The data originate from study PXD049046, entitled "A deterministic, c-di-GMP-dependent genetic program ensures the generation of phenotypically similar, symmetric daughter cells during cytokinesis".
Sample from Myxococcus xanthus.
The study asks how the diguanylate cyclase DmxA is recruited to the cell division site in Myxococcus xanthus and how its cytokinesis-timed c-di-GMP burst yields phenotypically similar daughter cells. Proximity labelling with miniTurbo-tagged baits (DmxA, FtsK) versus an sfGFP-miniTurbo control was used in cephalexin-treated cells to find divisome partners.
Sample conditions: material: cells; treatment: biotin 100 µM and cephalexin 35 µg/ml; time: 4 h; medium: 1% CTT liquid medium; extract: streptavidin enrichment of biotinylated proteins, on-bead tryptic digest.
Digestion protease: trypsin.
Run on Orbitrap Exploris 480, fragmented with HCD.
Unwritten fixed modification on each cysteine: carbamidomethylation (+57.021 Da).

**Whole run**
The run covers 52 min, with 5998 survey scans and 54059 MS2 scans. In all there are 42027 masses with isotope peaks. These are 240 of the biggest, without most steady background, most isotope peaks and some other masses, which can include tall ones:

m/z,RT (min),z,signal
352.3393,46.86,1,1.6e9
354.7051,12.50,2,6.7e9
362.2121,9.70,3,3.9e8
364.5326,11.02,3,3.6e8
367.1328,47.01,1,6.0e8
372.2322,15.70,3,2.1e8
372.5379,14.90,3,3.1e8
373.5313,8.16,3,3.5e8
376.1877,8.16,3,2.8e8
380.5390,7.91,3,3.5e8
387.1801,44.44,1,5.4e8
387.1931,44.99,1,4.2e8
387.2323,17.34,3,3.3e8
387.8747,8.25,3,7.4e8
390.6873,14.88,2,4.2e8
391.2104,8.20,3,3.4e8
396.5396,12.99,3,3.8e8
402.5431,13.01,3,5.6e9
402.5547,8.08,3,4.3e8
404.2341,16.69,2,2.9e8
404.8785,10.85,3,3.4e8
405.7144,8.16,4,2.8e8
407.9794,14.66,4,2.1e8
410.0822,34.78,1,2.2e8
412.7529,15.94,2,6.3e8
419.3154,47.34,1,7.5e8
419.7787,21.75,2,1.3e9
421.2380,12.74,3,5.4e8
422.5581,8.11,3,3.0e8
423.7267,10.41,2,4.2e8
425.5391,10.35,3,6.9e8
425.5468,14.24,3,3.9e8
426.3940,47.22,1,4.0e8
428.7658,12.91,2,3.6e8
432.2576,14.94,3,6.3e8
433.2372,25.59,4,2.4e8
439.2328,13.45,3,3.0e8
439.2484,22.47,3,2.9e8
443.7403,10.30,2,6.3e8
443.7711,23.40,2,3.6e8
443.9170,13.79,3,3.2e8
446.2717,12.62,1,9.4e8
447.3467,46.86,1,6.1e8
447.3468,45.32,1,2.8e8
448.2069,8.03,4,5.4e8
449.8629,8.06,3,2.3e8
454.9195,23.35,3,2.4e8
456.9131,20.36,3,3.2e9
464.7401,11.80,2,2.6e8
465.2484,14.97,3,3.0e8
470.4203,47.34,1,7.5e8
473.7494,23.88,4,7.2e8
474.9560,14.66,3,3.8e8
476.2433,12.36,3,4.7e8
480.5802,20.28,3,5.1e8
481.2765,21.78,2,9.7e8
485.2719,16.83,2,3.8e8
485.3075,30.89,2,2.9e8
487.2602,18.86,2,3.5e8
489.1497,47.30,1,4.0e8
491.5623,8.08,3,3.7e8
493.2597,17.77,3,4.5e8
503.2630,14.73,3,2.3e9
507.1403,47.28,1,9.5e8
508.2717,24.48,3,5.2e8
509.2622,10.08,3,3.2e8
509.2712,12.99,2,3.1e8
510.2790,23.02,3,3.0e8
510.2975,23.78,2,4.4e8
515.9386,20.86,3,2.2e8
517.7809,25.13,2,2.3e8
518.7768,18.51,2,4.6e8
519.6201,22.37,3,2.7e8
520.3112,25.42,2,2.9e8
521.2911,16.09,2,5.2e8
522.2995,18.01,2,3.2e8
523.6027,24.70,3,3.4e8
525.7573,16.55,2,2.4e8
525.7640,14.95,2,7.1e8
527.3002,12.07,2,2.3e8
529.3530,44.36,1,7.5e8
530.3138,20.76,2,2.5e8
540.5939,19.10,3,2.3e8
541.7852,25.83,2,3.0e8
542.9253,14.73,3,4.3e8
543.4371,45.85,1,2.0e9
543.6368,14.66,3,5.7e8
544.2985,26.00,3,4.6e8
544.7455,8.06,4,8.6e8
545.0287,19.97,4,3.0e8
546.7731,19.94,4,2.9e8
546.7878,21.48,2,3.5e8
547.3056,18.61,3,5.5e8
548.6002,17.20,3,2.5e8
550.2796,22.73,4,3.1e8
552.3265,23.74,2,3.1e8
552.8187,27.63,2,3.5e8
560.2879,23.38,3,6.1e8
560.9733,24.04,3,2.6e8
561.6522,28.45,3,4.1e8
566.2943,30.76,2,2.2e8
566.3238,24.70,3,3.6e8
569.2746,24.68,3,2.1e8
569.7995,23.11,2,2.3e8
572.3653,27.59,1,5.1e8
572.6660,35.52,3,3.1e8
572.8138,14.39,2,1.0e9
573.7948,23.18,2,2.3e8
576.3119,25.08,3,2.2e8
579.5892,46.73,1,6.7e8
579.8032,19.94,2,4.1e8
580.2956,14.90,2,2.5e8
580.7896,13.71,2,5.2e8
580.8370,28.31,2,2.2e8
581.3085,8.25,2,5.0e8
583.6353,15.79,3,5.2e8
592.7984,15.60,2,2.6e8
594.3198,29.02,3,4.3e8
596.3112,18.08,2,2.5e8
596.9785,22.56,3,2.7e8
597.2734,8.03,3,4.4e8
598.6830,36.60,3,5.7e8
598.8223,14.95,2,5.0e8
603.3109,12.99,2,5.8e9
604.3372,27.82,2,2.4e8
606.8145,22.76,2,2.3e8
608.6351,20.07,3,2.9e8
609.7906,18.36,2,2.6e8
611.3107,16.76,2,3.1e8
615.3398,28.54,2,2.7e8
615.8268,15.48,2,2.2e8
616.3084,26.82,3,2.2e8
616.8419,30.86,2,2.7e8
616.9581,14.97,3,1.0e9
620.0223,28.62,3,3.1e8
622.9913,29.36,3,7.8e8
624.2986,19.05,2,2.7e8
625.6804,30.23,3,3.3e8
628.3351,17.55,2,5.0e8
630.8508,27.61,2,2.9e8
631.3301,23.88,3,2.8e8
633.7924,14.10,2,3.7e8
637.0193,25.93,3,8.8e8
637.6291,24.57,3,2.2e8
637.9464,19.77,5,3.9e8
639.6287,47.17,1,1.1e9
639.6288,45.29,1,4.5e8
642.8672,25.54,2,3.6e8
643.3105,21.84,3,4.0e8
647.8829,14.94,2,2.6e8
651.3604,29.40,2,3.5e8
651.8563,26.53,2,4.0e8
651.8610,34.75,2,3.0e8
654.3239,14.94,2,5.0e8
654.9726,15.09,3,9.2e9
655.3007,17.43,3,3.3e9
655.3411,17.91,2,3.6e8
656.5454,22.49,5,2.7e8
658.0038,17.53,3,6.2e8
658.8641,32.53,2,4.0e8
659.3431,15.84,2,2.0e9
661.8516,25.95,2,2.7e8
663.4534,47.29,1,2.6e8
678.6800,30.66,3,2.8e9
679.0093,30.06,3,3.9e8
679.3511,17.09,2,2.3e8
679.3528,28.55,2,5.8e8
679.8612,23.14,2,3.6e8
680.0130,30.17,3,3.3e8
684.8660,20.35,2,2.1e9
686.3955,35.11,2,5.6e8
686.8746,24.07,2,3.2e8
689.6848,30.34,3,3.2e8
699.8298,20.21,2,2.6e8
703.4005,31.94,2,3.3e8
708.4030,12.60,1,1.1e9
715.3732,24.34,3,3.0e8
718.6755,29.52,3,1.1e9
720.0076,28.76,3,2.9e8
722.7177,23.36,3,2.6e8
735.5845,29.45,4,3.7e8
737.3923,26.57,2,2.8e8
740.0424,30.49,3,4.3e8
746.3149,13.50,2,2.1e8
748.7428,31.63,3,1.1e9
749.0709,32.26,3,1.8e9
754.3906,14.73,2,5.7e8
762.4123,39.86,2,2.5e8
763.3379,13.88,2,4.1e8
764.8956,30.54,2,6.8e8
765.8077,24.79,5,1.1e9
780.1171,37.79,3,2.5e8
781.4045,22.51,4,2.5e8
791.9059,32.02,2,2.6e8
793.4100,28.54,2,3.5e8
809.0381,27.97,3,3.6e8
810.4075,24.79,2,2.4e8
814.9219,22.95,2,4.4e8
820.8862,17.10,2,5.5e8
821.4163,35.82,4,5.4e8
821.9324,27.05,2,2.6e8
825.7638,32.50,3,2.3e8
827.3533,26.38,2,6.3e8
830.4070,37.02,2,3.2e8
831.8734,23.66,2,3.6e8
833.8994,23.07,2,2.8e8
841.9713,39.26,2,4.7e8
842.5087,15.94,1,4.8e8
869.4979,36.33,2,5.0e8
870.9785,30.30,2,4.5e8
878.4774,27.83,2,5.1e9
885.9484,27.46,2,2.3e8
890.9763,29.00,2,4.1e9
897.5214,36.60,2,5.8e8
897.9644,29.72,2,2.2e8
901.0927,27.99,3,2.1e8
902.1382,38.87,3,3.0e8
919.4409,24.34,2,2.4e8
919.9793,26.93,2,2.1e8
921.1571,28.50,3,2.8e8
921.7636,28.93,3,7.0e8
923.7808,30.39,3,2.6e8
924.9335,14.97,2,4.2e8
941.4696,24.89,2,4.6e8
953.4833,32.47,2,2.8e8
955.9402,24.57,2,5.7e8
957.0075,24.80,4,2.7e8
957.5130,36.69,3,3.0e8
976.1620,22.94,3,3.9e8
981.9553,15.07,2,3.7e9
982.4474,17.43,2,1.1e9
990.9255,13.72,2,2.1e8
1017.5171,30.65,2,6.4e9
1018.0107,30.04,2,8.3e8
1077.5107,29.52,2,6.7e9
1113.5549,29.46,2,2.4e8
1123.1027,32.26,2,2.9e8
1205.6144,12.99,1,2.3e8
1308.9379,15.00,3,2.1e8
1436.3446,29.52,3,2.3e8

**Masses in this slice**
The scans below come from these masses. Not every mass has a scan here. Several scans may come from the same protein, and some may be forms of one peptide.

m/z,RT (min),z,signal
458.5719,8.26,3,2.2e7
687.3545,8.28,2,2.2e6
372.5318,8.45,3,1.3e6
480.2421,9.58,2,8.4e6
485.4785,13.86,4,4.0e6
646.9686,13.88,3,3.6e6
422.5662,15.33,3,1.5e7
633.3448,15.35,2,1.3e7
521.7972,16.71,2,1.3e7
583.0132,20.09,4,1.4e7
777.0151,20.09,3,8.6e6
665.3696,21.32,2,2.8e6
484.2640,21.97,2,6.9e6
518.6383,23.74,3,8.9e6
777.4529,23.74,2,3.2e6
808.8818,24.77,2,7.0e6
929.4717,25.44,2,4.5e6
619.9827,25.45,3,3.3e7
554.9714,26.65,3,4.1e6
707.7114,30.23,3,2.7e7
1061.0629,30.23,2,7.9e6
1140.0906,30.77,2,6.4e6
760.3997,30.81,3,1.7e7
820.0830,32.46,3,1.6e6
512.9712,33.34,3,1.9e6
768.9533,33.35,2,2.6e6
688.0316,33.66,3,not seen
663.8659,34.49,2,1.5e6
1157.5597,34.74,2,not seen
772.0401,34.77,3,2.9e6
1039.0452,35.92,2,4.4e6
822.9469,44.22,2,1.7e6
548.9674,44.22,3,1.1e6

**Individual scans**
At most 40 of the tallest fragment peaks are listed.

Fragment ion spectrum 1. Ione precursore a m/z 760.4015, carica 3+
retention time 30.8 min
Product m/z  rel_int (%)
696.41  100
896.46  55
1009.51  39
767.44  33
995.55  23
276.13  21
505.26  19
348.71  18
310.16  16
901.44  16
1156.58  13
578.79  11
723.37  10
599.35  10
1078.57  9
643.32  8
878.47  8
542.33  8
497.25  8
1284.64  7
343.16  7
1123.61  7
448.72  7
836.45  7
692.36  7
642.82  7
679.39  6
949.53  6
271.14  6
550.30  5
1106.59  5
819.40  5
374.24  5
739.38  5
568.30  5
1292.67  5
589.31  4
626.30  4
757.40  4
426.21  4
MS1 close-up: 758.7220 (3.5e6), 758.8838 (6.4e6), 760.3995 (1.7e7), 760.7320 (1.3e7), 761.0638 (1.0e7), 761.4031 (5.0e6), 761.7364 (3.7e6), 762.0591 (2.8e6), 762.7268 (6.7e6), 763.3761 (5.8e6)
Matches:
1) AQAAK[Biotin]AELFQVEAPGPANLK	25%
Protein: Endonuclease MutS2 (mutS2, Q1D4Q8), if the peptide is right
Interpreted peaks:
* 696.41 = y7+
* 1009.51 = b8+
* 767.44 = y8+
* 995.55 = y10+
* 276.13 = int FQ
* 505.26 = b8++
* 348.71 = y7++
* 1156.58 = b9+
* 578.79 = b9++
* 599.35 = y6+
* 643.32 = b10++ iso1
* 878.47 = y9-H2O+
* 542.33 = y5+
* 497.25 = int AAK[Biotin]
* 1284.64 = b10+
* 1123.61 = y11+
* 448.72 = b7++
* 692.36 = b11++
* 642.82 = b10++
* 271.14 = b3+
* 550.30 = int PGPANL
* 1106.59 = y11-NH3+
* 374.24 = y3+
* 626.30 = int AK[Biotin]AE

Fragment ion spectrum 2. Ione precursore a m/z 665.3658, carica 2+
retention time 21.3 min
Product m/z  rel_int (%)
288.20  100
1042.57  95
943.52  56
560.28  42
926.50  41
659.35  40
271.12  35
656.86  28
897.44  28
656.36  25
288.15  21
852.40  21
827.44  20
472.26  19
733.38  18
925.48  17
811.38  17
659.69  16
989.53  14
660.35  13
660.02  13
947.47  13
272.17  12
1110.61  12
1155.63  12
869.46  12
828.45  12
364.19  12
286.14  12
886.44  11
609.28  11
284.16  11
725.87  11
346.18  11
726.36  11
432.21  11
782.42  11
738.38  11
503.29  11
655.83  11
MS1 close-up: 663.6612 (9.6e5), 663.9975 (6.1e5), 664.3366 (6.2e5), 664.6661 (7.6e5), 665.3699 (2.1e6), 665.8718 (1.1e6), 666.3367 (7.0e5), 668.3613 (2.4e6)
Matches:
1) MRVPITELSGAR	90%
Protein: Endonuclease MutS2 (mutS2, Q1D4Q8)
Interpreted peaks:
* 1042.57 = y10+
* 943.52 = y9+
* 926.50 = y9-NH3+
* 271.12 = b2-NH3+
* 656.86 = p-NH3++
* 656.36 = p-H2O++
* 288.15 = b2+
* 827.44 = b7+
* 472.26 = y9++
* 733.38 = y7+
* 1155.63 = b11+
* 828.45 = y8-H2O+
* 503.29 = y5+

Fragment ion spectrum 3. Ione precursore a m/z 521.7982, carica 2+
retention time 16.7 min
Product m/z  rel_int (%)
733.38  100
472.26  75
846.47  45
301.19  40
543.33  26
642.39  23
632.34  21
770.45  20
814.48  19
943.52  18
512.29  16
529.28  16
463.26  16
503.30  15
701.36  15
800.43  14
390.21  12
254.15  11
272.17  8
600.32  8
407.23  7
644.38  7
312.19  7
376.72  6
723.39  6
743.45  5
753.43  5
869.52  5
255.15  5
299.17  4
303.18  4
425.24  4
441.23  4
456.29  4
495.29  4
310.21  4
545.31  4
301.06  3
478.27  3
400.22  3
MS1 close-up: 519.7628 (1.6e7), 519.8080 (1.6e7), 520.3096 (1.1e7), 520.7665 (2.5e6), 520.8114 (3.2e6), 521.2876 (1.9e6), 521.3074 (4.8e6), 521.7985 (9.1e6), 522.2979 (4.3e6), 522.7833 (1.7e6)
Against scan 2, this peptide measures about 287.14 Da lighter. Recurring here: scan 2's y5+, y7+, y9+ and y9++.
Matches:
1) VPITELSGAR	99%
Protein: Endonuclease MutS2 (mutS2, Q1D4Q8)
Interpreted peaks:
* 733.38 = y7+
* 472.26 = y9++
* 846.47 = y8+
* 632.34 = y6+
* 943.52 = y9+
* 463.26 = y9-H2O++
* 503.30 = y5+
* 390.21 = y4+
* 312.19 = int PIT
* 303.18 = y3+
* 441.23 = int PITE
* 310.21 = b3+
Apparently also in the isolation window: QLVTAPMPGK (2+), giving y3+ 301.19, y5+ 529.28, y6+ 600.32, y7+ 701.36, y8+ 800.43

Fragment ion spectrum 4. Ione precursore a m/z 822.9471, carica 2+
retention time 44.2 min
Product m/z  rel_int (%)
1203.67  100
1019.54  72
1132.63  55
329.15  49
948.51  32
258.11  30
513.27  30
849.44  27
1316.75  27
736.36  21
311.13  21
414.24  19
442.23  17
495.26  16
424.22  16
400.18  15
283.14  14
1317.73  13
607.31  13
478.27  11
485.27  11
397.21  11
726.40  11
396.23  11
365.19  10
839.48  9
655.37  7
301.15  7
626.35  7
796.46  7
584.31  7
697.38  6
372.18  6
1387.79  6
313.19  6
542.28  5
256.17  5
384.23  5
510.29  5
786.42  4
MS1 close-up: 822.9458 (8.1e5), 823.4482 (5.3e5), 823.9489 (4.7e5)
Matches:
1) EGAAIAIAVLEELMSK	99%
Protein: Endonuclease MutS2 (mutS2, Q1D4Q8)
Interpreted peaks:
* 1203.67 = y11+
* 1019.54 = y9+
* 1132.63 = y10+
* 329.15 = b4+
* 948.51 = y8+
* 258.11 = b3+
* 513.27 = b6+
* 849.44 = y7+
* 1316.75 = y12+
* 736.36 = y6+
* 311.13 = b4-H2O+
* 414.24 = a5+
* 442.23 = b5+
* 495.26 = b6-H2O+
* 424.22 = b5-H2O+
* 607.31 = y5+
* 478.27 = y4+
* 365.19 = y3+
* 301.15 = a4+
* 626.35 = b7+
* 796.46 = b9+
* 697.38 = b8+
* 1387.79 = y13+
* 313.19 = int GAAI
* 256.17 = int AAI

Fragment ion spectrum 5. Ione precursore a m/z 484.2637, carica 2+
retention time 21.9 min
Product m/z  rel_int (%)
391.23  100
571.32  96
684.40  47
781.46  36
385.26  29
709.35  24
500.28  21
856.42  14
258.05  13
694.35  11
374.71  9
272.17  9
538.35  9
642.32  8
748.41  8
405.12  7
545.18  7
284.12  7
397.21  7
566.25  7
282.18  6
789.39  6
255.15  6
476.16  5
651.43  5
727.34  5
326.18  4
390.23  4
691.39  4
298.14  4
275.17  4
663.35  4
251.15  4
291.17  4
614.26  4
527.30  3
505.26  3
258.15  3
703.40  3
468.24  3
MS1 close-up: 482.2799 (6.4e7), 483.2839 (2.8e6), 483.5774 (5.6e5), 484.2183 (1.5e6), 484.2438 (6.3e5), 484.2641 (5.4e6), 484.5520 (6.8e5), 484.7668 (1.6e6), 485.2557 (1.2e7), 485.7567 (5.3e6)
Matches:
1) ADPLADLPR	99%
Protein: Uncharacterized AAA domain-containing protein ycf46 (MXAN_5695, Q1D0J0)
Interpreted peaks:
* 391.23 = y7++
* 571.32 = y5+
* 684.40 = y6+
* 781.46 = y7+
* 385.26 = y3+
* 500.28 = y4+
* 272.17 = y2+
* 284.12 = b3+
* 397.21 = b4+
* 282.18 = int PLA
* 255.15 = y2-NH3+
* 468.24 = b5+

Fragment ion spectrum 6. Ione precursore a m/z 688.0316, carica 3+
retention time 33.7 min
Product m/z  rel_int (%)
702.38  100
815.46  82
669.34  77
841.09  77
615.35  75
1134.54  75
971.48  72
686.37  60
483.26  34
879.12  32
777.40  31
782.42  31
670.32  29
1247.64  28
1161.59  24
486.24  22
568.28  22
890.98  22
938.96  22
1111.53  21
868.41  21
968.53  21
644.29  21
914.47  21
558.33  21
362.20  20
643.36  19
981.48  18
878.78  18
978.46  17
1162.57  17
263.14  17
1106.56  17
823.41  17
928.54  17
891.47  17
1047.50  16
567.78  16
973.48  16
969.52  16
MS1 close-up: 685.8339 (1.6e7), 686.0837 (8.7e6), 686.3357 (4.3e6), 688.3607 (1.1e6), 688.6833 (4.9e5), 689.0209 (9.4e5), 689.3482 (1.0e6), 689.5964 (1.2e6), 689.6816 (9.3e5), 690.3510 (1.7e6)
Matches:
1) GRLEVMPMGYLLSGPVGTGK	90%
Protein: Uncharacterized AAA domain-containing protein ycf46 (MXAN_5695, Q1D0J0)
Interpreted peaks:
* 702.38 = y8+
* 815.46 = y9+
* 669.34 = b6-NH3+
* 615.35 = y7+
* 1134.54 = b10+
* 971.48 = b9+
* 686.37 = b6+
* 1247.64 = b11+
* 486.24 = b9++
* 568.28 = b10++ iso1
* 558.33 = y6+
* 362.20 = y4+
* 928.54 = y10+
* 567.78 = b10++

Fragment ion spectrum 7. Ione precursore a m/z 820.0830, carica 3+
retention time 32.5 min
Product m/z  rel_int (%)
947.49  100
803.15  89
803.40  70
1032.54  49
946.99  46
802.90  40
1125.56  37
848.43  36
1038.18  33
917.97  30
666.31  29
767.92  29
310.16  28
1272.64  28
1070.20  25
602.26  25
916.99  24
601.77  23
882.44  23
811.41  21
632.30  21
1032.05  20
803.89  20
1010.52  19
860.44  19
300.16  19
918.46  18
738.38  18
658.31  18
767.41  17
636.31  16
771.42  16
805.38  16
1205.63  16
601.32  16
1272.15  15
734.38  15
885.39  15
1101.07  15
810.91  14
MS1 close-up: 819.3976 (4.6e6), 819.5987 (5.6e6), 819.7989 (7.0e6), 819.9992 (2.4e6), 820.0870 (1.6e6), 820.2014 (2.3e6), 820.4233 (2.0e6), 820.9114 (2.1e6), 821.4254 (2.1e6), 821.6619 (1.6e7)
Matches:
1) FVK[Biotin]AVSFGTAVDGALDHGEALK	40%
Protein: Inner membrane protein YqiK (BHS09_17580, A0AAE6G0B5), if the peptide is right
Interpreted peaks:
* 1125.56 = y11+
* 1010.52 = y10+
* 771.42 = b5+
* 601.32 = b3+

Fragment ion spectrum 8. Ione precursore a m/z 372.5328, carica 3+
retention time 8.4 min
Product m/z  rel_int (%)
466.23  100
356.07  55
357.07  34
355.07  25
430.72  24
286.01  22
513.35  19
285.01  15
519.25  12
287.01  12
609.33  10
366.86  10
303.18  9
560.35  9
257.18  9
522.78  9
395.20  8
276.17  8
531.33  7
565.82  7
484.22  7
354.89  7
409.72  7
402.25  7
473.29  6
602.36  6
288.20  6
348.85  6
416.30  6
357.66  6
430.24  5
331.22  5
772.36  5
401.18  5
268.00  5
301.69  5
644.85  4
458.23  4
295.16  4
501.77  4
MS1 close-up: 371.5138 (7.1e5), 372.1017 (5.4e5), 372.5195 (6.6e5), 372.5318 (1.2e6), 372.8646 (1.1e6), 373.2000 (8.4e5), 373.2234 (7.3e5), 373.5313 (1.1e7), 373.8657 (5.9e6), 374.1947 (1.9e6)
Matches:
1) ALAAAEEERR	99%
Protein: Endonuclease MutS2 (mutS2, Q1D4Q8)
Interpreted peaks:
* 466.23 = y8++
* 430.72 = y7++
* 366.86 = p-NH3+++
* 522.78 = y9++
* 395.20 = y6++
* 331.22 = y2+
* 772.36 = y6-NH3+
* 295.16 = y4++

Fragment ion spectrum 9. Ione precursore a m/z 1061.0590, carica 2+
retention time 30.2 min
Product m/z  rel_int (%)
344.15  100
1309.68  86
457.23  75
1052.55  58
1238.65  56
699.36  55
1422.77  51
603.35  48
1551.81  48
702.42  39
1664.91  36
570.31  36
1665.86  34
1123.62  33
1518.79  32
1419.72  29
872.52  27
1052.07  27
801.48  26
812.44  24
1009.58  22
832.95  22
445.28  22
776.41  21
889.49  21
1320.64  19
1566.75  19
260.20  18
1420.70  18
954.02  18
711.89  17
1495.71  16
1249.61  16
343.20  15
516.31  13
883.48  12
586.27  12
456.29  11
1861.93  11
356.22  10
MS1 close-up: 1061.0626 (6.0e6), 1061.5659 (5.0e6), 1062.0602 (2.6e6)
Matches:
1) DVEILELADNHAVVSAGGALK	99%
Protein: Endonuclease MutS2 (mutS2, Q1D4Q8)
Interpreted peaks:
* 344.15 = b3+
* 1309.68 = y14+
* 457.23 = b4+
* 1052.55 = p-NH3++
* 1238.65 = y13+
* 699.36 = b6+
* 1422.77 = y15+
* 603.35 = y7+
* 1551.81 = y16+
* 702.42 = y8+
* 1664.91 = y17+
* 570.31 = b5+
* 1123.62 = y12+
* 1518.79 = b14+
* 1419.72 = b13+
* 872.52 = y10+
* 1052.07 = p-H2O++
* 801.48 = y9+
* 812.44 = b7+
* 1009.58 = y11+
* 832.95 = y17++
* 445.28 = y5+
* 776.41 = y16++
* 889.49 = y18++
* 1320.64 = b12+
* 260.20 = y2+
* 954.02 = y19++
* 711.89 = y15++
* 1249.61 = b11+
* 516.31 = y6+
* 883.48 = b8+
* 1861.93 = b19+
* 356.22 = int EIL

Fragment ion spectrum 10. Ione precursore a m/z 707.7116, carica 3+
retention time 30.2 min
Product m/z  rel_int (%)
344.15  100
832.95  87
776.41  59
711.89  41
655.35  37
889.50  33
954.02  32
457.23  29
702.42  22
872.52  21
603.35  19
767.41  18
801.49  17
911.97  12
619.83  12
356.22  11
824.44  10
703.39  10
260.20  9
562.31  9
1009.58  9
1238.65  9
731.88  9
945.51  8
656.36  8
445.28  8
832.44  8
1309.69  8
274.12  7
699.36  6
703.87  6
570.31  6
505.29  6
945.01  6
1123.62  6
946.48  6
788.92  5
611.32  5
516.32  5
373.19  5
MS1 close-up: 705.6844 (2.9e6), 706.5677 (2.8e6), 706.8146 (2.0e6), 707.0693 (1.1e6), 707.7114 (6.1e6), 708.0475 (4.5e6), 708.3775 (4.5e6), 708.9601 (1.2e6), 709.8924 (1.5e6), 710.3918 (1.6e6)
The same neutral mass as scan 9, at another charge and at about the same time. Recurring here: scan 9's y12+, y13+, y14+, y15++, y16++, y17++, y18++ and y19++.
Matches:
1) DVEILELADNHAVVSAGGALK	99%
Protein: Endonuclease MutS2 (mutS2, Q1D4Q8)
Interpreted peaks:
* 344.15 = b3+
* 832.95 = y17++
* 776.41 = y16++
* 711.89 = y15++
* 655.35 = y14++
* 889.50 = y18++
* 954.02 = y19++
* 457.23 = b4+
* 702.42 = y8+
* 872.52 = y10+
* 603.35 = y7+
* 767.41 = y16-H2O++
* 801.49 = y9+
* 619.83 = y13++
* 356.22 = int EIL
* 824.44 = y17-NH3++
* 260.20 = y2+
* 562.31 = y12++
* 1009.58 = y11+
* 1238.65 = y13+
* 945.51 = y19-NH3++
* 445.28 = y5+
* 1309.69 = y14+
* 699.36 = b6+
* 570.31 = b5+
* 505.29 = y11++
* 945.01 = y19-H2O++
* 1123.62 = y12+
* 516.32 = y6+

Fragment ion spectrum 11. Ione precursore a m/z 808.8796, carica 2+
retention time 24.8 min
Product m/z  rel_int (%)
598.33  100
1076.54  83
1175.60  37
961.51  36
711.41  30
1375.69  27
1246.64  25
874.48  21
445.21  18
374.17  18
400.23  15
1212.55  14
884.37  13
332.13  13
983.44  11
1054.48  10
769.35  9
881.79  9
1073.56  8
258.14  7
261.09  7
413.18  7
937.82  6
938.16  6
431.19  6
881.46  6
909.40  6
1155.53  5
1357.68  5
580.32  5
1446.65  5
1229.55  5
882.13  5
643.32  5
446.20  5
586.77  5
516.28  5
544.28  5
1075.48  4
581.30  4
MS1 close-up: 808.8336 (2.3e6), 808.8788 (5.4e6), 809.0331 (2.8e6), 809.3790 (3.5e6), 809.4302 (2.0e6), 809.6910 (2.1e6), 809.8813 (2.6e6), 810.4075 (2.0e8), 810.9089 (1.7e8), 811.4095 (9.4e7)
Matches:
1) AVSFGTAVDGALDHGEA	90%
Protein: Inner membrane protein YqiK (BHS09_17580, A0AAE6G0B5)
Interpreted peaks:
* 1212.55 = y13+
* 884.37 = y9+
* 983.44 = y10+
* 1054.48 = y11+
* 769.35 = y8+
* 258.14 = b3+
* 413.18 = y4+
* 1155.53 = y12+
* 1446.65 = y15+

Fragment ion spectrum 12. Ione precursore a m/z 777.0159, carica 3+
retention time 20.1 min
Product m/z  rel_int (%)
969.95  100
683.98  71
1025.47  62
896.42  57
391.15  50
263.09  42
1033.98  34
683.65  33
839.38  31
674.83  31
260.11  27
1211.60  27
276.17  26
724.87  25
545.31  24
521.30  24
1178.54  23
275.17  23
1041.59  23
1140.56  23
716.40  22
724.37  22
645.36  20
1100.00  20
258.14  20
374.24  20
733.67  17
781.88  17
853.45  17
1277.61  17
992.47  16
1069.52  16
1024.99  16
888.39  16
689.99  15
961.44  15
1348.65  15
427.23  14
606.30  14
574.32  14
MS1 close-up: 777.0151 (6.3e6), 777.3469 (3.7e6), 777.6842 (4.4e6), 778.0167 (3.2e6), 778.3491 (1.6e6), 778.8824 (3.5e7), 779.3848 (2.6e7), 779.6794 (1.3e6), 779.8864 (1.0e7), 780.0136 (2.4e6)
Matches:
1) MMQFNDDVHAASEHAAAEVQK	99%
Protein: Endonuclease MutS2 (mutS2, Q1D4Q8)
Interpreted peaks:
* 969.95 = y18++
* 1025.47 = y19-NH3++
* 896.42 = y17++
* 391.15 = b3+
* 263.09 = b2+
* 1033.98 = y19++
* 839.38 = y16++
* 674.83 = y13++
* 260.11 = int MQ
* 1211.60 = y12+
* 724.87 = y14++ iso1
* 275.17 = y2+
* 1140.56 = y11+
* 716.40 = y7+
* 724.37 = y14++
* 645.36 = y6+
* 258.14 = y2-NH3+
* 374.24 = y3+
* 781.88 = y15++
* 853.45 = y8+
* 1069.52 = y10+
* 1024.99 = y19-H2O++
* 961.44 = y18-NH3++
* 1348.65 = y13+
* 427.23 = y8++
* 606.30 = y12++
* 574.32 = y5+

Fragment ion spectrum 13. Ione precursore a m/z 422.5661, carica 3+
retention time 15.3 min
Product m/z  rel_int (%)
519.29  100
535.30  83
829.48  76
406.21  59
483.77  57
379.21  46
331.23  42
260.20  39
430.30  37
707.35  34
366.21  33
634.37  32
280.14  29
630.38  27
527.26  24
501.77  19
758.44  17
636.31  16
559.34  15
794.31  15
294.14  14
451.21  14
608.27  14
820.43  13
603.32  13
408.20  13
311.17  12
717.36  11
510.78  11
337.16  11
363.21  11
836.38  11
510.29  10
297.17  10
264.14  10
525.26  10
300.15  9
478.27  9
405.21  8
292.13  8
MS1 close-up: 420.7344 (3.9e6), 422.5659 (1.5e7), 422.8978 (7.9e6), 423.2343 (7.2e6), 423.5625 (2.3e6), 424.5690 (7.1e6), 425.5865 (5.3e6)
Matches:
1) DIAHAQAEVLAK	98%
Protein: Inner membrane protein YqiK (BHS09_17580, A0AAE6G0B5)
Interpreted peaks:
* 519.29 = y10++
* 829.48 = y8+
* 483.77 = y9++
* 331.23 = y3+
* 430.30 = y4+
* 707.35 = b7+
* 280.14 = int AHA
* 630.38 = y6+
* 758.44 = y7+
* 636.31 = b6+
* 559.34 = y5+
* 408.20 = int AHAQ
* 510.78 = y10-NH3++
* 337.16 = int HAQ
* 836.38 = b8+
* 510.29 = y10-H2O++
* 300.15 = b3+

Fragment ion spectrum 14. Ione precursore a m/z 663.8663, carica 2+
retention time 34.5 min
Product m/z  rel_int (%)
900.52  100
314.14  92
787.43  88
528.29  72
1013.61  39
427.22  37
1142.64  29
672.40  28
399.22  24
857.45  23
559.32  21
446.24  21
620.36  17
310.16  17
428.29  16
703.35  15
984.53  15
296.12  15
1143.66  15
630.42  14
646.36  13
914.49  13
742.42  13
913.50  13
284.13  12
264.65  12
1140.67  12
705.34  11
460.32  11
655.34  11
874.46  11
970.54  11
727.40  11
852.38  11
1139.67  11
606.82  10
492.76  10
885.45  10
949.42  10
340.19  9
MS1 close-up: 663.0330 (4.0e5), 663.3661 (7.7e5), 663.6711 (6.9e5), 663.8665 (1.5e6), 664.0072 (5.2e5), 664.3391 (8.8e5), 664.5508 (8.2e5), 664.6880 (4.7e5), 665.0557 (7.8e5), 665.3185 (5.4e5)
Matches:
1) SPEIIDLLAEAR	99%
Protein: Hydrolase (BHS09_37195, A0AAE6KW35)
Interpreted peaks:
* 900.52 = y8+
* 314.14 = b3+
* 787.43 = y7+
* 1013.61 = y9+
* 427.22 = b4+
* 1142.64 = y10+
* 672.40 = y6+
* 399.22 = a4+
* 559.32 = y5+
* 446.24 = y4+
* 620.36 = y11++
* 296.12 = b3-H2O+
* 655.34 = b6+
* 340.19 = int PEI

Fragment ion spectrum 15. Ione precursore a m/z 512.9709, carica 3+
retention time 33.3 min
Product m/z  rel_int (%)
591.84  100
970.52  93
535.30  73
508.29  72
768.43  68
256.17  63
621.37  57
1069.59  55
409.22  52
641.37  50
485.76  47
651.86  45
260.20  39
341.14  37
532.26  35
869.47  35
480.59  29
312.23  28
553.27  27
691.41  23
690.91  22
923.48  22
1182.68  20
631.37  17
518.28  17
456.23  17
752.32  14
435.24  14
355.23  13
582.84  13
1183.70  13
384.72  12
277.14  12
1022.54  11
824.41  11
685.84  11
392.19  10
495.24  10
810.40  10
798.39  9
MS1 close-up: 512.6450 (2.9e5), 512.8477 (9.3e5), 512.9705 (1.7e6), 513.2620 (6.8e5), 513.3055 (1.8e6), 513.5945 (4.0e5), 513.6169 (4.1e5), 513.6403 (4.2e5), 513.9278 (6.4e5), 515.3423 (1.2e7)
Matches:
1) GVVVLVTTHLEELK	99%
Protein: Endonuclease MutS2 (mutS2, Q1D4Q8)
Interpreted peaks:
* 591.84 = y10++
* 970.52 = y8+
* 535.30 = y9++
* 768.43 = y6+
* 256.17 = b3+
* 1069.59 = y9+
* 641.37 = y11++
* 485.76 = y8++
* 260.20 = y2+
* 869.47 = y7+
* 312.23 = int VVL
* 691.41 = y12++ iso1
* 690.91 = y12++
* 1182.68 = y10+
* 631.37 = y5+
* 518.28 = y4+
* 435.24 = y7++
* 355.23 = b4+
* 582.84 = y10-H2O++
* 384.72 = y6++

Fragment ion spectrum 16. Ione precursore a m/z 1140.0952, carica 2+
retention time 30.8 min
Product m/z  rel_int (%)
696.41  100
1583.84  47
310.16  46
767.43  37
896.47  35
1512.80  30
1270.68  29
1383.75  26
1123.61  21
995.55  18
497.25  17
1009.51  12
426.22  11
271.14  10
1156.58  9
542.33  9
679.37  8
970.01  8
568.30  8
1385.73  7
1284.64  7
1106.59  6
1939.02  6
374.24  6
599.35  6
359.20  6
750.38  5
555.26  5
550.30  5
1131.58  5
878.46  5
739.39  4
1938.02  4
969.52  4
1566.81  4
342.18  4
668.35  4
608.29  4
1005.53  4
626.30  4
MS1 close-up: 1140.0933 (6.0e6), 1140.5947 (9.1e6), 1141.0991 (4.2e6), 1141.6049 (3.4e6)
Matches:
1) AQAAK[Biotin]AELFQVEAPGPANLK	90%
Protein: Endonuclease MutS2 (mutS2, Q1D4Q8)
Interpreted peaks:
* 696.41 = y7+
* 1583.84 = y15+
* 767.43 = y8+
* 1512.80 = y14+
* 1270.68 = y12+
* 1383.75 = y13+
* 1123.61 = y11+
* 995.55 = y10+
* 497.25 = int AAK[Biotin]
* 1009.51 = b8+
* 426.22 = int AK[Biotin]
* 271.14 = b3+
* 1156.58 = b9+
* 542.33 = y5+
* 679.37 = y7-NH3+
* 1284.64 = b10+
* 1106.59 = y11-NH3+
* 1939.02 = y16+ iso1
* 374.24 = y3+
* 599.35 = y6+
* 555.26 = int K[Biotin]AE
* 550.30 = int PGPANL
* 1131.58 = p-NH3++
* 1938.02 = y16+
* 969.52 = y16++
* 1566.81 = y15-NH3+
* 342.18 = b4+
* 668.35 = int K[Biotin]AEL
* 626.30 = int AK[Biotin]AE

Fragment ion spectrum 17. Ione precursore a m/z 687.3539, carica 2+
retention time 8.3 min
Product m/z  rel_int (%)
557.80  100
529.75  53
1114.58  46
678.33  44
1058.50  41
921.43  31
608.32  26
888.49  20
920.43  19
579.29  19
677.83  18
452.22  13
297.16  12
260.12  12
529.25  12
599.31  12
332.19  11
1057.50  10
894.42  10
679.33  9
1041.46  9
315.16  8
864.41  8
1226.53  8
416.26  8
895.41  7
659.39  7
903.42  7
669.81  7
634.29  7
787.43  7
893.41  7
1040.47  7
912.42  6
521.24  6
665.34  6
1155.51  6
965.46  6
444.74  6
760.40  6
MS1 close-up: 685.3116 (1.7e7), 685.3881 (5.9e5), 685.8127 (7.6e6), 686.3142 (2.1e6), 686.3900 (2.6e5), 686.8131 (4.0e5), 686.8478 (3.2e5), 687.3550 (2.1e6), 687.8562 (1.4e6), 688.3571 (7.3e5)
Matches:
1) SATPETQKDLQR	99%
Protein: Uncharacterized AAA domain-containing protein ycf46 (MXAN_5695, Q1D0J0)
Interpreted peaks:
* 557.80 = y9++
* 1114.58 = y9+
* 608.32 = y10++
* 888.49 = y7+
* 260.12 = b3+
* 599.31 = y10-H2O++
* 416.26 = y3+
* 659.39 = y5+
* 787.43 = y6+
* 444.74 = y7++
Apparently also in the isolation window: NTVHGSDSLENAK (2+), giving b3+ 315.16, y3+ 332.19, b4+ 452.22, y9+ 920.43, b10+ 1040.47, y10+ 1057.50

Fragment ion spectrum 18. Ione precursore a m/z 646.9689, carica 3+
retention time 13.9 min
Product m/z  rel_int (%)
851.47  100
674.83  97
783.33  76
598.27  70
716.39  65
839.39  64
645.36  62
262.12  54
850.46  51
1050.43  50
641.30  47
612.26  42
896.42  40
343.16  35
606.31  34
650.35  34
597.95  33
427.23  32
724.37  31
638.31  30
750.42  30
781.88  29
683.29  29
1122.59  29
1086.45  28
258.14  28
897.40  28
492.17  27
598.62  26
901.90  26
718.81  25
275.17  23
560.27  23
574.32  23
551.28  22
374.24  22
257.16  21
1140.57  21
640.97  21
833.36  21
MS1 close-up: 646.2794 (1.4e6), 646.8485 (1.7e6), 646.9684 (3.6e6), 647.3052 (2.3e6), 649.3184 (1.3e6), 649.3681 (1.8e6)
Against scan 12, this peptide measures about 390.14 Da lighter. The peaks in common include scan 12's y8++, y11+, y12++, y13++, y14++, y15++, y16++ and y17++.
Matches:
1) FNDDVHAASEHAAAEVQK	99%
Protein: Endonuclease MutS2 (mutS2, Q1D4Q8)
Interpreted peaks:
* 674.83 = y13++
* 783.33 = b15++
* 716.39 = y7+
* 839.39 = y16++
* 645.36 = y6+
* 262.12 = b2+
* 641.30 = p-NH3+++
* 612.26 = b11++
* 896.42 = y17++
* 343.16 = int AAAE
* 606.31 = y12++
* 597.95 = y17+++
* 427.23 = y8++
* 724.37 = y14++
* 781.88 = y15++
* 683.29 = b13++
* 1086.45 = b10+
* 258.14 = y2-NH3+
* 492.17 = b4+
* 718.81 = b14++
* 275.17 = y2+
* 574.32 = y5+
* 374.24 = y3+
* 257.16 = y2-H2O+
* 1140.57 = y11+
* 640.97 = p-H2O+++

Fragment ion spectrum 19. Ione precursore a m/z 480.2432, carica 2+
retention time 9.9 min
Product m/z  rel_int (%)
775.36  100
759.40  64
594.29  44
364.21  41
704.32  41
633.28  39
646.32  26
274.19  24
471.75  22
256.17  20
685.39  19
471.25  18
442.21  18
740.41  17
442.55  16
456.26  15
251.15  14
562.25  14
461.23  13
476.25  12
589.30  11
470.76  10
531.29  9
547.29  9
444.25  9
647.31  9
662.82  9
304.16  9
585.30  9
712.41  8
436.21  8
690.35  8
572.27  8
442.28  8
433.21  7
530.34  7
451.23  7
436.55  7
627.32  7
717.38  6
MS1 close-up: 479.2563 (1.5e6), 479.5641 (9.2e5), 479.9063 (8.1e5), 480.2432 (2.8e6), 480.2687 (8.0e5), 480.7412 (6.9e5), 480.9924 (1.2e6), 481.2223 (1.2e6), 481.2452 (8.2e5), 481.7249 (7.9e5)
Matches:
1) ALAAAEEER	99%
Protein: Endonuclease MutS2 (mutS2, Q1D4Q8)
Interpreted peaks:
* 775.36 = y7+
* 704.32 = y6+
* 633.28 = y5+
* 256.17 = b3+
* 562.25 = y4+
* 304.16 = y2+
* 436.21 = y8-NH3++
* 433.21 = y3+

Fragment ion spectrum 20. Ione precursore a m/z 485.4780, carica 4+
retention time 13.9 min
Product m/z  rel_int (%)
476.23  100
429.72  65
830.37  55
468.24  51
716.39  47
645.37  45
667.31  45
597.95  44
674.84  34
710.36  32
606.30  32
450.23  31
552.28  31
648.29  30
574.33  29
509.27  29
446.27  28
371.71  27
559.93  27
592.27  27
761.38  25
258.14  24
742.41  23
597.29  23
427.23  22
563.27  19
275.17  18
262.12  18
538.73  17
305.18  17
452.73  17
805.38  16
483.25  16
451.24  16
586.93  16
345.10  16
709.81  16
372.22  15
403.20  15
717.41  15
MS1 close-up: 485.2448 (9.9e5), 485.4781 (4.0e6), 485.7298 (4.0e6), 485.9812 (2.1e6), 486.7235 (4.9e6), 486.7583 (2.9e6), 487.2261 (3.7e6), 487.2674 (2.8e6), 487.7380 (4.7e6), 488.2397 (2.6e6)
Same neutral mass as scan 18, at another charge and at about the same time. The peaks in common include that scan's b2+, y2+, y5+, y7+, y8++, y12++, y13++ and y17+++.
Matches:
1) FNDDVHAASEHAAAEVQK	99%
Protein: Endonuclease MutS2 (mutS2, Q1D4Q8)
Interpreted peaks:
* 716.39 = y7+
* 597.95 = y17+++
* 674.84 = y13++
* 606.30 = y12++
* 450.23 = y13+++
* 574.33 = y5+
* 559.93 = y16+++
* 258.14 = y2-NH3+
* 597.29 = y12-H2O++
* 427.23 = y8++
* 275.17 = y2+
* 262.12 = b2+
* 483.25 = y14+++
* 345.10 = int NDD
* 709.81 = b14-H2O++

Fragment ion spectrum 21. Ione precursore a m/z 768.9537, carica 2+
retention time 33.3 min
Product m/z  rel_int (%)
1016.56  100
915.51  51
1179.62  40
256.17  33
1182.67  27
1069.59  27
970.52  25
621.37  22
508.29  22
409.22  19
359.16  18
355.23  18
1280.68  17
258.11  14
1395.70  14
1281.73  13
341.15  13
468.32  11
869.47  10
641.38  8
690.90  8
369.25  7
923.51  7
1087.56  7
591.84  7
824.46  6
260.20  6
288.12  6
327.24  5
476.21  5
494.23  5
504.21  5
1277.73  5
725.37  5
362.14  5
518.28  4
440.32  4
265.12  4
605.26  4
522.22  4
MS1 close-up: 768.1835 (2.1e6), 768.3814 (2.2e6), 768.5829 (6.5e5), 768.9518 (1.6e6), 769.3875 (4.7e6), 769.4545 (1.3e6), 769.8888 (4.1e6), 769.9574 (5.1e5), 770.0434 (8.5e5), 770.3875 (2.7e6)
The same neutral mass as scan 15, at another charge and at about the same time. Recurring here: scan 15's y4+, y7+, y8+, y9+, y10+, y10++, y11++ and y12++.
Matches:
1) GVVVLVTTHLEELK	99%
Protein: Endonuclease MutS2 (mutS2, Q1D4Q8)
Interpreted peaks:
* 256.17 = b3+
* 1182.67 = y10+
* 1069.59 = y9+
* 970.52 = y8+
* 355.23 = b4+
* 1281.73 = y11+
* 468.32 = b5+
* 869.47 = y7+
* 641.38 = y11++
* 690.90 = y12++
* 591.84 = y10++
* 260.20 = y2+
* 327.24 = a4+
* 518.28 = y4+
* 440.32 = a5+
Apparently also in the isolation window: AADTYTFFIVYAR (2+), giving b3+ 258.11, b4+ 359.16, y3+ 409.22, y4+ 508.29, b5+ 522.22, y5+ 621.37, y7+ 915.51, y8+ 1016.56, y9+ 1179.62, y10+ 1280.68, y11+ 1395.70

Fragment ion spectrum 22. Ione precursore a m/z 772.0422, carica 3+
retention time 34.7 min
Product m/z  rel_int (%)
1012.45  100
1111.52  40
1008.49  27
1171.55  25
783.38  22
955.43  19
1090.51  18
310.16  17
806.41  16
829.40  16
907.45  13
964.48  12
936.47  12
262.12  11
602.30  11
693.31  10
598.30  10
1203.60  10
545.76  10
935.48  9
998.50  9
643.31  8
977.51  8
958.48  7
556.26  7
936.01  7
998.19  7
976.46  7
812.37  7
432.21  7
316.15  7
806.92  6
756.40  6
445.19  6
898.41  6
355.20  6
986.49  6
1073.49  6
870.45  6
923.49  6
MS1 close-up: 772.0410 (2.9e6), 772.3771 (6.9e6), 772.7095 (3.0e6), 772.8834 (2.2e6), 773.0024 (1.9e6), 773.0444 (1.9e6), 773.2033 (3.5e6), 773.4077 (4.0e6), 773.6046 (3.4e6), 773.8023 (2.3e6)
Matches: unassigned

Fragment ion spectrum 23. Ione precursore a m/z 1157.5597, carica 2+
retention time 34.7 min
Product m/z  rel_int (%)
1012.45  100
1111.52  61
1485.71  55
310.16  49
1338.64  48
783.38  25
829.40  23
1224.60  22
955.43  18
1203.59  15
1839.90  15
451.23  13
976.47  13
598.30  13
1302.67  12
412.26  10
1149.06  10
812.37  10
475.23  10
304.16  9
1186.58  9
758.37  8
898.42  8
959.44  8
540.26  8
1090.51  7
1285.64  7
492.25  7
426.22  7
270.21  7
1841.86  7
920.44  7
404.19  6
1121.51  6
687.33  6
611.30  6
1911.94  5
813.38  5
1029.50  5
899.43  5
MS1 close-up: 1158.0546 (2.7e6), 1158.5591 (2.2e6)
Matches:
1) AFANAK[Biotin]FNIVGGDGQFFER	90%
Protein: Inner membrane protein YqiK (BHS09_17580, A0AAE6G0B5)
Interpreted peaks:
* 1012.45 = y9+
* 1111.52 = y10+
* 1485.71 = y13+
* 1338.64 = y12+
* 783.38 = y6+
* 829.40 = b6+
* 1224.60 = y11+
* 955.43 = y8+
* 1203.59 = b9+
* 1839.90 = y14+
* 451.23 = y3+
* 976.47 = b7+
* 598.30 = y4+
* 1302.67 = b10+
* 475.23 = b5+
* 304.16 = y2+
* 1186.58 = b9-NH3+
* 959.44 = b7-NH3+
* 540.26 = int NAK[Biotin]
* 1090.51 = b8+
* 1285.64 = b10-NH3+
* 426.22 = int AK[Biotin]
* 920.44 = y14++
* 404.19 = b4+
* 687.33 = int NAK[Biotin]F
* 611.30 = int ANAK[Biotin]

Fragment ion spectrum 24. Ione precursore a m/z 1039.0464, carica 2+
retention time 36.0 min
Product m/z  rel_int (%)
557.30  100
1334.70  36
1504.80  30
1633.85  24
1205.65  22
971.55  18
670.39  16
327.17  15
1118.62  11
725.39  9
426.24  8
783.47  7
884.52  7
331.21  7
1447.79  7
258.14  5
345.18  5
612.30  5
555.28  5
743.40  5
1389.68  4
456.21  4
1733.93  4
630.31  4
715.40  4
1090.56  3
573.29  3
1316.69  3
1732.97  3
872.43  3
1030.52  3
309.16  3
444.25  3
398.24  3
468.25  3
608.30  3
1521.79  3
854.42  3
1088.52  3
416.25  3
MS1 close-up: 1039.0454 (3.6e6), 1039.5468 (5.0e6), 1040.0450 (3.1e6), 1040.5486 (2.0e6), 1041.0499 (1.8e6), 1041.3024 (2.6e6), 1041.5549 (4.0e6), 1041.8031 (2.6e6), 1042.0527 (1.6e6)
Matches:
1) TGVSVEGIESFSTLIPEGVR	99%
Protein: Uncharacterized AAA domain-containing protein ycf46 (MXAN_5695, Q1D0J0)
Interpreted peaks:
* 557.30 = y5+
* 1334.70 = y12+
* 1504.80 = y14+
* 1633.85 = y15+
* 1205.65 = y11+
* 971.55 = y9+
* 670.39 = y6+
* 327.17 = b4-H2O+
* 1118.62 = y10+
* 725.39 = b8-H2O+
* 426.24 = b5-H2O+
* 783.47 = y7+
* 884.52 = y8+
* 331.21 = y3+
* 1447.79 = y13+
* 258.14 = b3+
* 345.18 = b4+
* 612.30 = b7-H2O+
* 555.28 = b6-H2O+
* 743.40 = b8+
* 1389.68 = b14-H2O+
* 630.31 = b7+
* 715.40 = y13-H2O++
* 573.29 = b6+
* 1316.69 = y12-H2O+
* 872.43 = b9+
* 1030.52 = p-NH3++
* 444.25 = b5+
* 854.42 = b9-H2O+
* 1088.52 = b11-H2O+
* 416.25 = a5+

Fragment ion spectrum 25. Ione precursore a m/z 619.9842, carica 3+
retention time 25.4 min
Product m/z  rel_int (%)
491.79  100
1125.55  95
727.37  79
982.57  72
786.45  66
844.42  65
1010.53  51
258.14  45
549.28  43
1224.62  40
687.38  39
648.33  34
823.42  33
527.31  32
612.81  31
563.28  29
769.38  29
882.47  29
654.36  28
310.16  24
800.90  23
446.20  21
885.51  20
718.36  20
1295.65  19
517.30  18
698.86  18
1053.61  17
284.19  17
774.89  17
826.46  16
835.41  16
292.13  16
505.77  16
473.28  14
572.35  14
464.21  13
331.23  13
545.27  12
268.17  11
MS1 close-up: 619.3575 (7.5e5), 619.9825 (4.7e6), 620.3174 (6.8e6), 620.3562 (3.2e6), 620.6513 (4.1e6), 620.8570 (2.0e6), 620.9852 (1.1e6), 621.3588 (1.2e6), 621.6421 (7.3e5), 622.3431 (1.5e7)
Compared with scan 11, this peptide measures about 241.19 Da heavier. The peaks in common include scan 11's b3+. Shifted by that mass: scan 11's y4+ to 654.36 (y6+ here), y8+ to 1010.53 (y10+ here), y9+ to 1125.55 (y11+ here), y10+ to 1224.62 (y12+ here), y11+ to 1295.65 (y13+ here).
Matches:
1) AVSFGTAVDGALDHGEALK	99%
Protein: Inner membrane protein YqiK (BHS09_17580, A0AAE6G0B5)
Interpreted peaks:
* 1125.55 = y11+
* 727.37 = y15++
* 844.42 = y17++
* 1010.53 = y10+
* 258.14 = b3+
* 1224.62 = y12+
* 648.33 = y13++
* 612.81 = y12++
* 563.28 = b6+
* 769.38 = y7+
* 882.47 = y8+
* 654.36 = y6+
* 800.90 = y16++
* 718.36 = y15-H2O++
* 1295.65 = y13+
* 517.30 = y5+
* 698.86 = y14++
* 835.41 = y17-H2O++
* 292.13 = int SFG
* 505.77 = y10++
* 331.23 = y3+
* 545.27 = b6-H2O+
Apparently also in the isolation window: SVAPVVDVLQGR (2+), giving y4+ 473.28, y5+ 572.35, y6+ 687.38, y7+ 786.45, y8+ 885.51, y9+ 982.57, y10+ 1053.61

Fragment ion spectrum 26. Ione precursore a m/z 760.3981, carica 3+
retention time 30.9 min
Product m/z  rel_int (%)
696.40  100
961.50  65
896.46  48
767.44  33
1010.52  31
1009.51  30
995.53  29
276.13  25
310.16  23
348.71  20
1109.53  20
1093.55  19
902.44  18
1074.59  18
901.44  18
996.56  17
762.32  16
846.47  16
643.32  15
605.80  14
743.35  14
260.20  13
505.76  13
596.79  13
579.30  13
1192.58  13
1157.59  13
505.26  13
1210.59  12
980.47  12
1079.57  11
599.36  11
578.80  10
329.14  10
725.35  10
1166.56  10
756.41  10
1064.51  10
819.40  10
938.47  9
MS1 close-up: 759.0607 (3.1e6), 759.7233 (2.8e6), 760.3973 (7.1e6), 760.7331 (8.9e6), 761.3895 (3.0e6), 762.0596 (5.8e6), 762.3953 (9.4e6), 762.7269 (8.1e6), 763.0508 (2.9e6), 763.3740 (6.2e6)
Matches:
1) AQAAK[Biotin]AELFQVEAPGPANLK	35%
Protein: Endonuclease MutS2 (mutS2, Q1D4Q8), if the peptide is right
Interpreted peaks:
* 696.40 = y7+
* 767.44 = y8+
* 1010.52 = b18++
* 1009.51 = b8+
* 995.53 = y10+
* 348.71 = y7++
* 260.20 = y2+
* 505.76 = b8++ iso1
* 579.30 = b9++ iso1
* 505.26 = b8++
* 599.36 = y6+
* 578.80 = b9++

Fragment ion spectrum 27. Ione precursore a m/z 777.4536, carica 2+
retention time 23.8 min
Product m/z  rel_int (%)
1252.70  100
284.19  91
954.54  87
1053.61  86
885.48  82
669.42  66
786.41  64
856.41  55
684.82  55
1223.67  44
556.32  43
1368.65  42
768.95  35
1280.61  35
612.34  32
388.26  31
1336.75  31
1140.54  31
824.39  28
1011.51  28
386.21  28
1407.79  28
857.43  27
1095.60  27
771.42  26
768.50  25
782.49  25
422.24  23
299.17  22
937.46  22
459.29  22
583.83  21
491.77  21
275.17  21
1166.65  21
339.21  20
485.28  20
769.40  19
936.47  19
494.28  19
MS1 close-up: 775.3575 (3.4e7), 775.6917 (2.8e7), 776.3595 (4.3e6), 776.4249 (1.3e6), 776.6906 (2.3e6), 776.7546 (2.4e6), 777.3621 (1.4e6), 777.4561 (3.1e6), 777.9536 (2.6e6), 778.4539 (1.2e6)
Matches:
1) RLQSVSDVPLAGLAK	99%
Protein: Uncharacterized AAA domain-containing protein ycf46 (MXAN_5695, Q1D0J0)
Interpreted peaks:
* 885.48 = b8+
* 669.42 = y7+
* 786.41 = b7+
* 1223.67 = b12+
* 768.95 = p-NH3++
* 612.34 = b12++
* 388.26 = y4+
* 1336.75 = b13+
* 1407.79 = b14+
* 1095.60 = b10+
* 768.50 = y8+
* 459.29 = y5+
* 583.83 = b11++
* 491.77 = b9++
* 1166.65 = b11+
* 485.28 = b4+
* 769.40 = b7-NH3+

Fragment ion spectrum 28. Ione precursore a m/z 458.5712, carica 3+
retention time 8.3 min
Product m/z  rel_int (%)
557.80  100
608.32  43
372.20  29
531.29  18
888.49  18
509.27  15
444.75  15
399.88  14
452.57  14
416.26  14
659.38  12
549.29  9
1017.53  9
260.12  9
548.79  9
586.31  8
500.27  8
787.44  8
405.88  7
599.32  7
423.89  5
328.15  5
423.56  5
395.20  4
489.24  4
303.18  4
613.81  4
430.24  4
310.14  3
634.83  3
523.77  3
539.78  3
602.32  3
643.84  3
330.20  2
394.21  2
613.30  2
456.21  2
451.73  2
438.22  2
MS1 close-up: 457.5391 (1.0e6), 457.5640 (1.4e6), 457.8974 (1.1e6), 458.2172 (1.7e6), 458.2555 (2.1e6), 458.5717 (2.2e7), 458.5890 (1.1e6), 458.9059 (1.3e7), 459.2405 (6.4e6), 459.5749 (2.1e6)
Same neutral mass as scan 17, in a different charge state and at about the same time. Shared peaks include scan 17's b3+, y3+, y5+, y6+, y7+, y7++, y9++ and y10++.
Matches:
1) SATPETQKDLQR	99%
Protein: Uncharacterized AAA domain-containing protein ycf46 (MXAN_5695, Q1D0J0)
Interpreted peaks:
* 557.80 = y9++
* 608.32 = y10++
* 372.20 = y9+++
* 531.29 = y4+
* 888.49 = y7+
* 509.27 = y8++
* 444.75 = y7++
* 452.57 = p-H2O+++
* 416.26 = y3+
* 659.38 = y5+
* 549.29 = y9-H2O++ iso1
* 1017.53 = y8+
* 260.12 = b3+
* 548.79 = y9-H2O++
* 500.27 = y8-H2O++
* 787.44 = y6+
* 405.88 = y10+++
* 599.32 = y10-H2O++
* 328.15 = int TPE
* 303.18 = y2+
* 310.14 = int TPE-H2O
* 634.83 = y11-H2O++
* 643.84 = y11++
* 330.20 = y5++

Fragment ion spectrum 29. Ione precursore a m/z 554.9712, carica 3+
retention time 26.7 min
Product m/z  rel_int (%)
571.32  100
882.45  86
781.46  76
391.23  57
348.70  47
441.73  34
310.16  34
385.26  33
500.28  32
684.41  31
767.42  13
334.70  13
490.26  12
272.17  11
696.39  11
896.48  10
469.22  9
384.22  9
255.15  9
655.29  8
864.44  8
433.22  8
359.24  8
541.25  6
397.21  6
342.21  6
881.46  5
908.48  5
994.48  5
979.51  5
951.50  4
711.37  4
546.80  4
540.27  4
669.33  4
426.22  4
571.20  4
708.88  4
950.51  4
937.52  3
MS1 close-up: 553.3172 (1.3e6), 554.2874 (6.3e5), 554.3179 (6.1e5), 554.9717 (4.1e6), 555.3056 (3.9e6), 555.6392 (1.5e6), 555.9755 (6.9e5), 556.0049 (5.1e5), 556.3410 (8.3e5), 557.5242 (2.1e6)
Relative to scan 5, this peptide measures about 695.38 Da heavier. The peaks in common include that scan's y2+, y3+, y4+, y5+, y6+, y7+ and y7++. Shifted by that mass: that scan's b3+ to 979.51 (b7+ here).
Matches:
1) KVNK[Biotin]ADPLADLPR	85%
Protein: Uncharacterized AAA domain-containing protein ycf46 (MXAN_5695, Q1D0J0)
Interpreted peaks:
* 571.32 = y5+
* 882.45 = b6+
* 781.46 = y7+
* 391.23 = y7++
* 348.70 = b4++
* 441.73 = b6++
* 385.26 = y3+
* 500.28 = y4+
* 684.41 = y6+
* 767.42 = b5+
* 490.26 = b7++
* 272.17 = y2+
* 696.39 = b4+
* 896.48 = y8+
* 469.22 = int NK[Biotin]
* 384.22 = b5++
* 255.15 = y2-NH3+
* 655.29 = int NK[Biotin]AD
* 864.44 = b6-H2O+
* 433.22 = b6-NH3++
* 342.21 = b3+
* 979.51 = b7+
* 546.80 = b8++
* 426.22 = int K[Biotin]A

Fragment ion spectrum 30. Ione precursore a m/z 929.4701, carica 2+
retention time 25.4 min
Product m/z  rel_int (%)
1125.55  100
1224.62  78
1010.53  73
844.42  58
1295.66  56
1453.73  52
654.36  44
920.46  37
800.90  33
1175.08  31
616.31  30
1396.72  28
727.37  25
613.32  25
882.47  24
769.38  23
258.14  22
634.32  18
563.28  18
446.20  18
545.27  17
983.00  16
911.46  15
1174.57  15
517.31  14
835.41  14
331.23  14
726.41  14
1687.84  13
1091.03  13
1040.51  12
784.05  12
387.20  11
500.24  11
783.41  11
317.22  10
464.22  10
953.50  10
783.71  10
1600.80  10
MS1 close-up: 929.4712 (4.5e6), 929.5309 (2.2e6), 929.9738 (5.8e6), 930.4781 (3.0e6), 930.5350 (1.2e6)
Same neutral mass as scan 25, in a different charge state and at about the same time. Shared peaks include that scan's y8+, y10+, y11+, y12+, y13+, y15++, y16++ and y17++.
Matches:
1) AVSFGTAVDGALDHGEALK	99%
Protein: Inner membrane protein YqiK (BHS09_17580, A0AAE6G0B5)
Interpreted peaks:
* 1125.55 = y11+
* 1224.62 = y12+
* 1010.53 = y10+
* 844.42 = y17++
* 1295.66 = y13+
* 1453.73 = y15+
* 654.36 = y6+
* 920.46 = p-H2O++
* 800.90 = y16++
* 616.31 = b7-H2O+
* 1396.72 = y14+
* 727.37 = y15++
* 882.47 = y8+
* 769.38 = y7+
* 258.14 = b3+
* 634.32 = b7+
* 563.28 = b6+
* 545.27 = b6-H2O+
* 835.41 = y17-H2O++
* 331.23 = y3+
* 1687.84 = y17+
* 387.20 = b4-H2O+
* 953.50 = y9+
* 1600.80 = y16+

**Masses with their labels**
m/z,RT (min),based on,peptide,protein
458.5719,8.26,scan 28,SATPETQKDLQR,Uncharacterized AAA domain-containing protein ycf46 (Q1D0J0)
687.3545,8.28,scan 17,SATPETQKDLQR,Uncharacterized AAA domain-containing protein ycf46 (Q1D0J0)
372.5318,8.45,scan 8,ALAAAEEERR,mutS2
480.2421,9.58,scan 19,ALAAAEEER,mutS2
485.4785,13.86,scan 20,FNDDVHAASEHAAAEVQK,mutS2
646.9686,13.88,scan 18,FNDDVHAASEHAAAEVQK,mutS2
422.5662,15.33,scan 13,DIAHAQAEVLAK,Inner membrane protein YqiK (A0AAE6G0B5)
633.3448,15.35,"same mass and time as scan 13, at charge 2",DIAHAQAEVLAK,Inner membrane protein YqiK (A0AAE6G0B5)
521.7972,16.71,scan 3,VPITELSGAR,mutS2
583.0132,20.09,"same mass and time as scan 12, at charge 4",MMQFNDDVHAASEHAAAEVQK,mutS2
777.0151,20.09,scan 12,MMQFNDDVHAASEHAAAEVQK,mutS2
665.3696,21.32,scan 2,MRVPITELSGAR,mutS2
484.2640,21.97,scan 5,ADPLADLPR,Uncharacterized AAA domain-containing protein ycf46 (Q1D0J0)
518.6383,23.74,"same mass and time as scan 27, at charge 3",RLQSVSDVPLAGLAK,Uncharacterized AAA domain-containing protein ycf46 (Q1D0J0)
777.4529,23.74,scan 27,RLQSVSDVPLAGLAK,Uncharacterized AAA domain-containing protein ycf46 (Q1D0J0)
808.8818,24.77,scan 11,AVSFGTAVDGALDHGEA,Inner membrane protein YqiK (A0AAE6G0B5)
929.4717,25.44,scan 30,AVSFGTAVDGALDHGEALK,Inner membrane protein YqiK (A0AAE6G0B5)
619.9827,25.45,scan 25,AVSFGTAVDGALDHGEALK,Inner membrane protein YqiK (A0AAE6G0B5)
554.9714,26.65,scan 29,KVNK[Biotin]ADPLADLPR,Uncharacterized AAA domain-containing protein ycf46 (Q1D0J0)
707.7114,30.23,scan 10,DVEILELADNHAVVSAGGALK,mutS2
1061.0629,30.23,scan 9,DVEILELADNHAVVSAGGALK,mutS2
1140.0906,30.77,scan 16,AQAAK[Biotin]AELFQVEAPGPANLK,mutS2
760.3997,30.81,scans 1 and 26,AQAAK[Biotin]AELFQVEAPGPANLK (only a guess),"mutS2, if the peptide is right"
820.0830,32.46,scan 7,FVK[Biotin]AVSFGTAVDGALDHGEALK (only a guess),"Inner membrane protein YqiK (A0AAE6G0B5), if the peptide is right"
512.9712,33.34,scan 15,GVVVLVTTHLEELK,mutS2
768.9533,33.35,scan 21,GVVVLVTTHLEELK,mutS2
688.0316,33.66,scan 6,GRLEVMPMGYLLSGPVGTGK,Uncharacterized AAA domain-containing protein ycf46 (Q1D0J0)
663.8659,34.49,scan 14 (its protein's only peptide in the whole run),SPEIIDLLAEAR,Hydrolase (A0AAE6KW35) (rests on one peptide)
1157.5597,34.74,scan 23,AFANAK[Biotin]FNIVGGDGQFFER,Inner membrane protein YqiK (A0AAE6G0B5)
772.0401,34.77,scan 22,unassigned,-
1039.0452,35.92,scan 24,TGVSVEGIESFSTLIPEGVR,Uncharacterized AAA domain-containing protein ycf46 (Q1D0J0)
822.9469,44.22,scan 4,EGAAIAIAVLEELMSK,mutS2
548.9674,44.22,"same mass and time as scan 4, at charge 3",EGAAIAIAVLEELMSK,mutS2

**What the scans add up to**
- Scans 2, 3, 4, 8, 9, 10, 12, 15, 16, 18, 19, 20 and 21: 10 peptides of Endonuclease MutS2 (mutS2, Q1D4Q8). These scans cover residues 428-457, 525-534, 572-592, 624-643 and 656-688 of its 801 residues. Scans 1 and 26 may belong here too.
- Scans 5, 6, 17, 24, 27, 28 and 29: 6 peptides of Uncharacterized AAA domain-containing protein ycf46 (MXAN_5695, Q1D0J0). These scans cover residues 6-18, 85-96, 229-243, 320-339 and 476-495 of its 585 residues.
- Scans 11, 13, 23, 25 and 30: 4 peptides of Inner membrane protein YqiK (BHS09_17580, A0AAE6G0B5). These scans cover residues 599-629 and 633-651 of its 722 residues. Scan 7 may belong here too.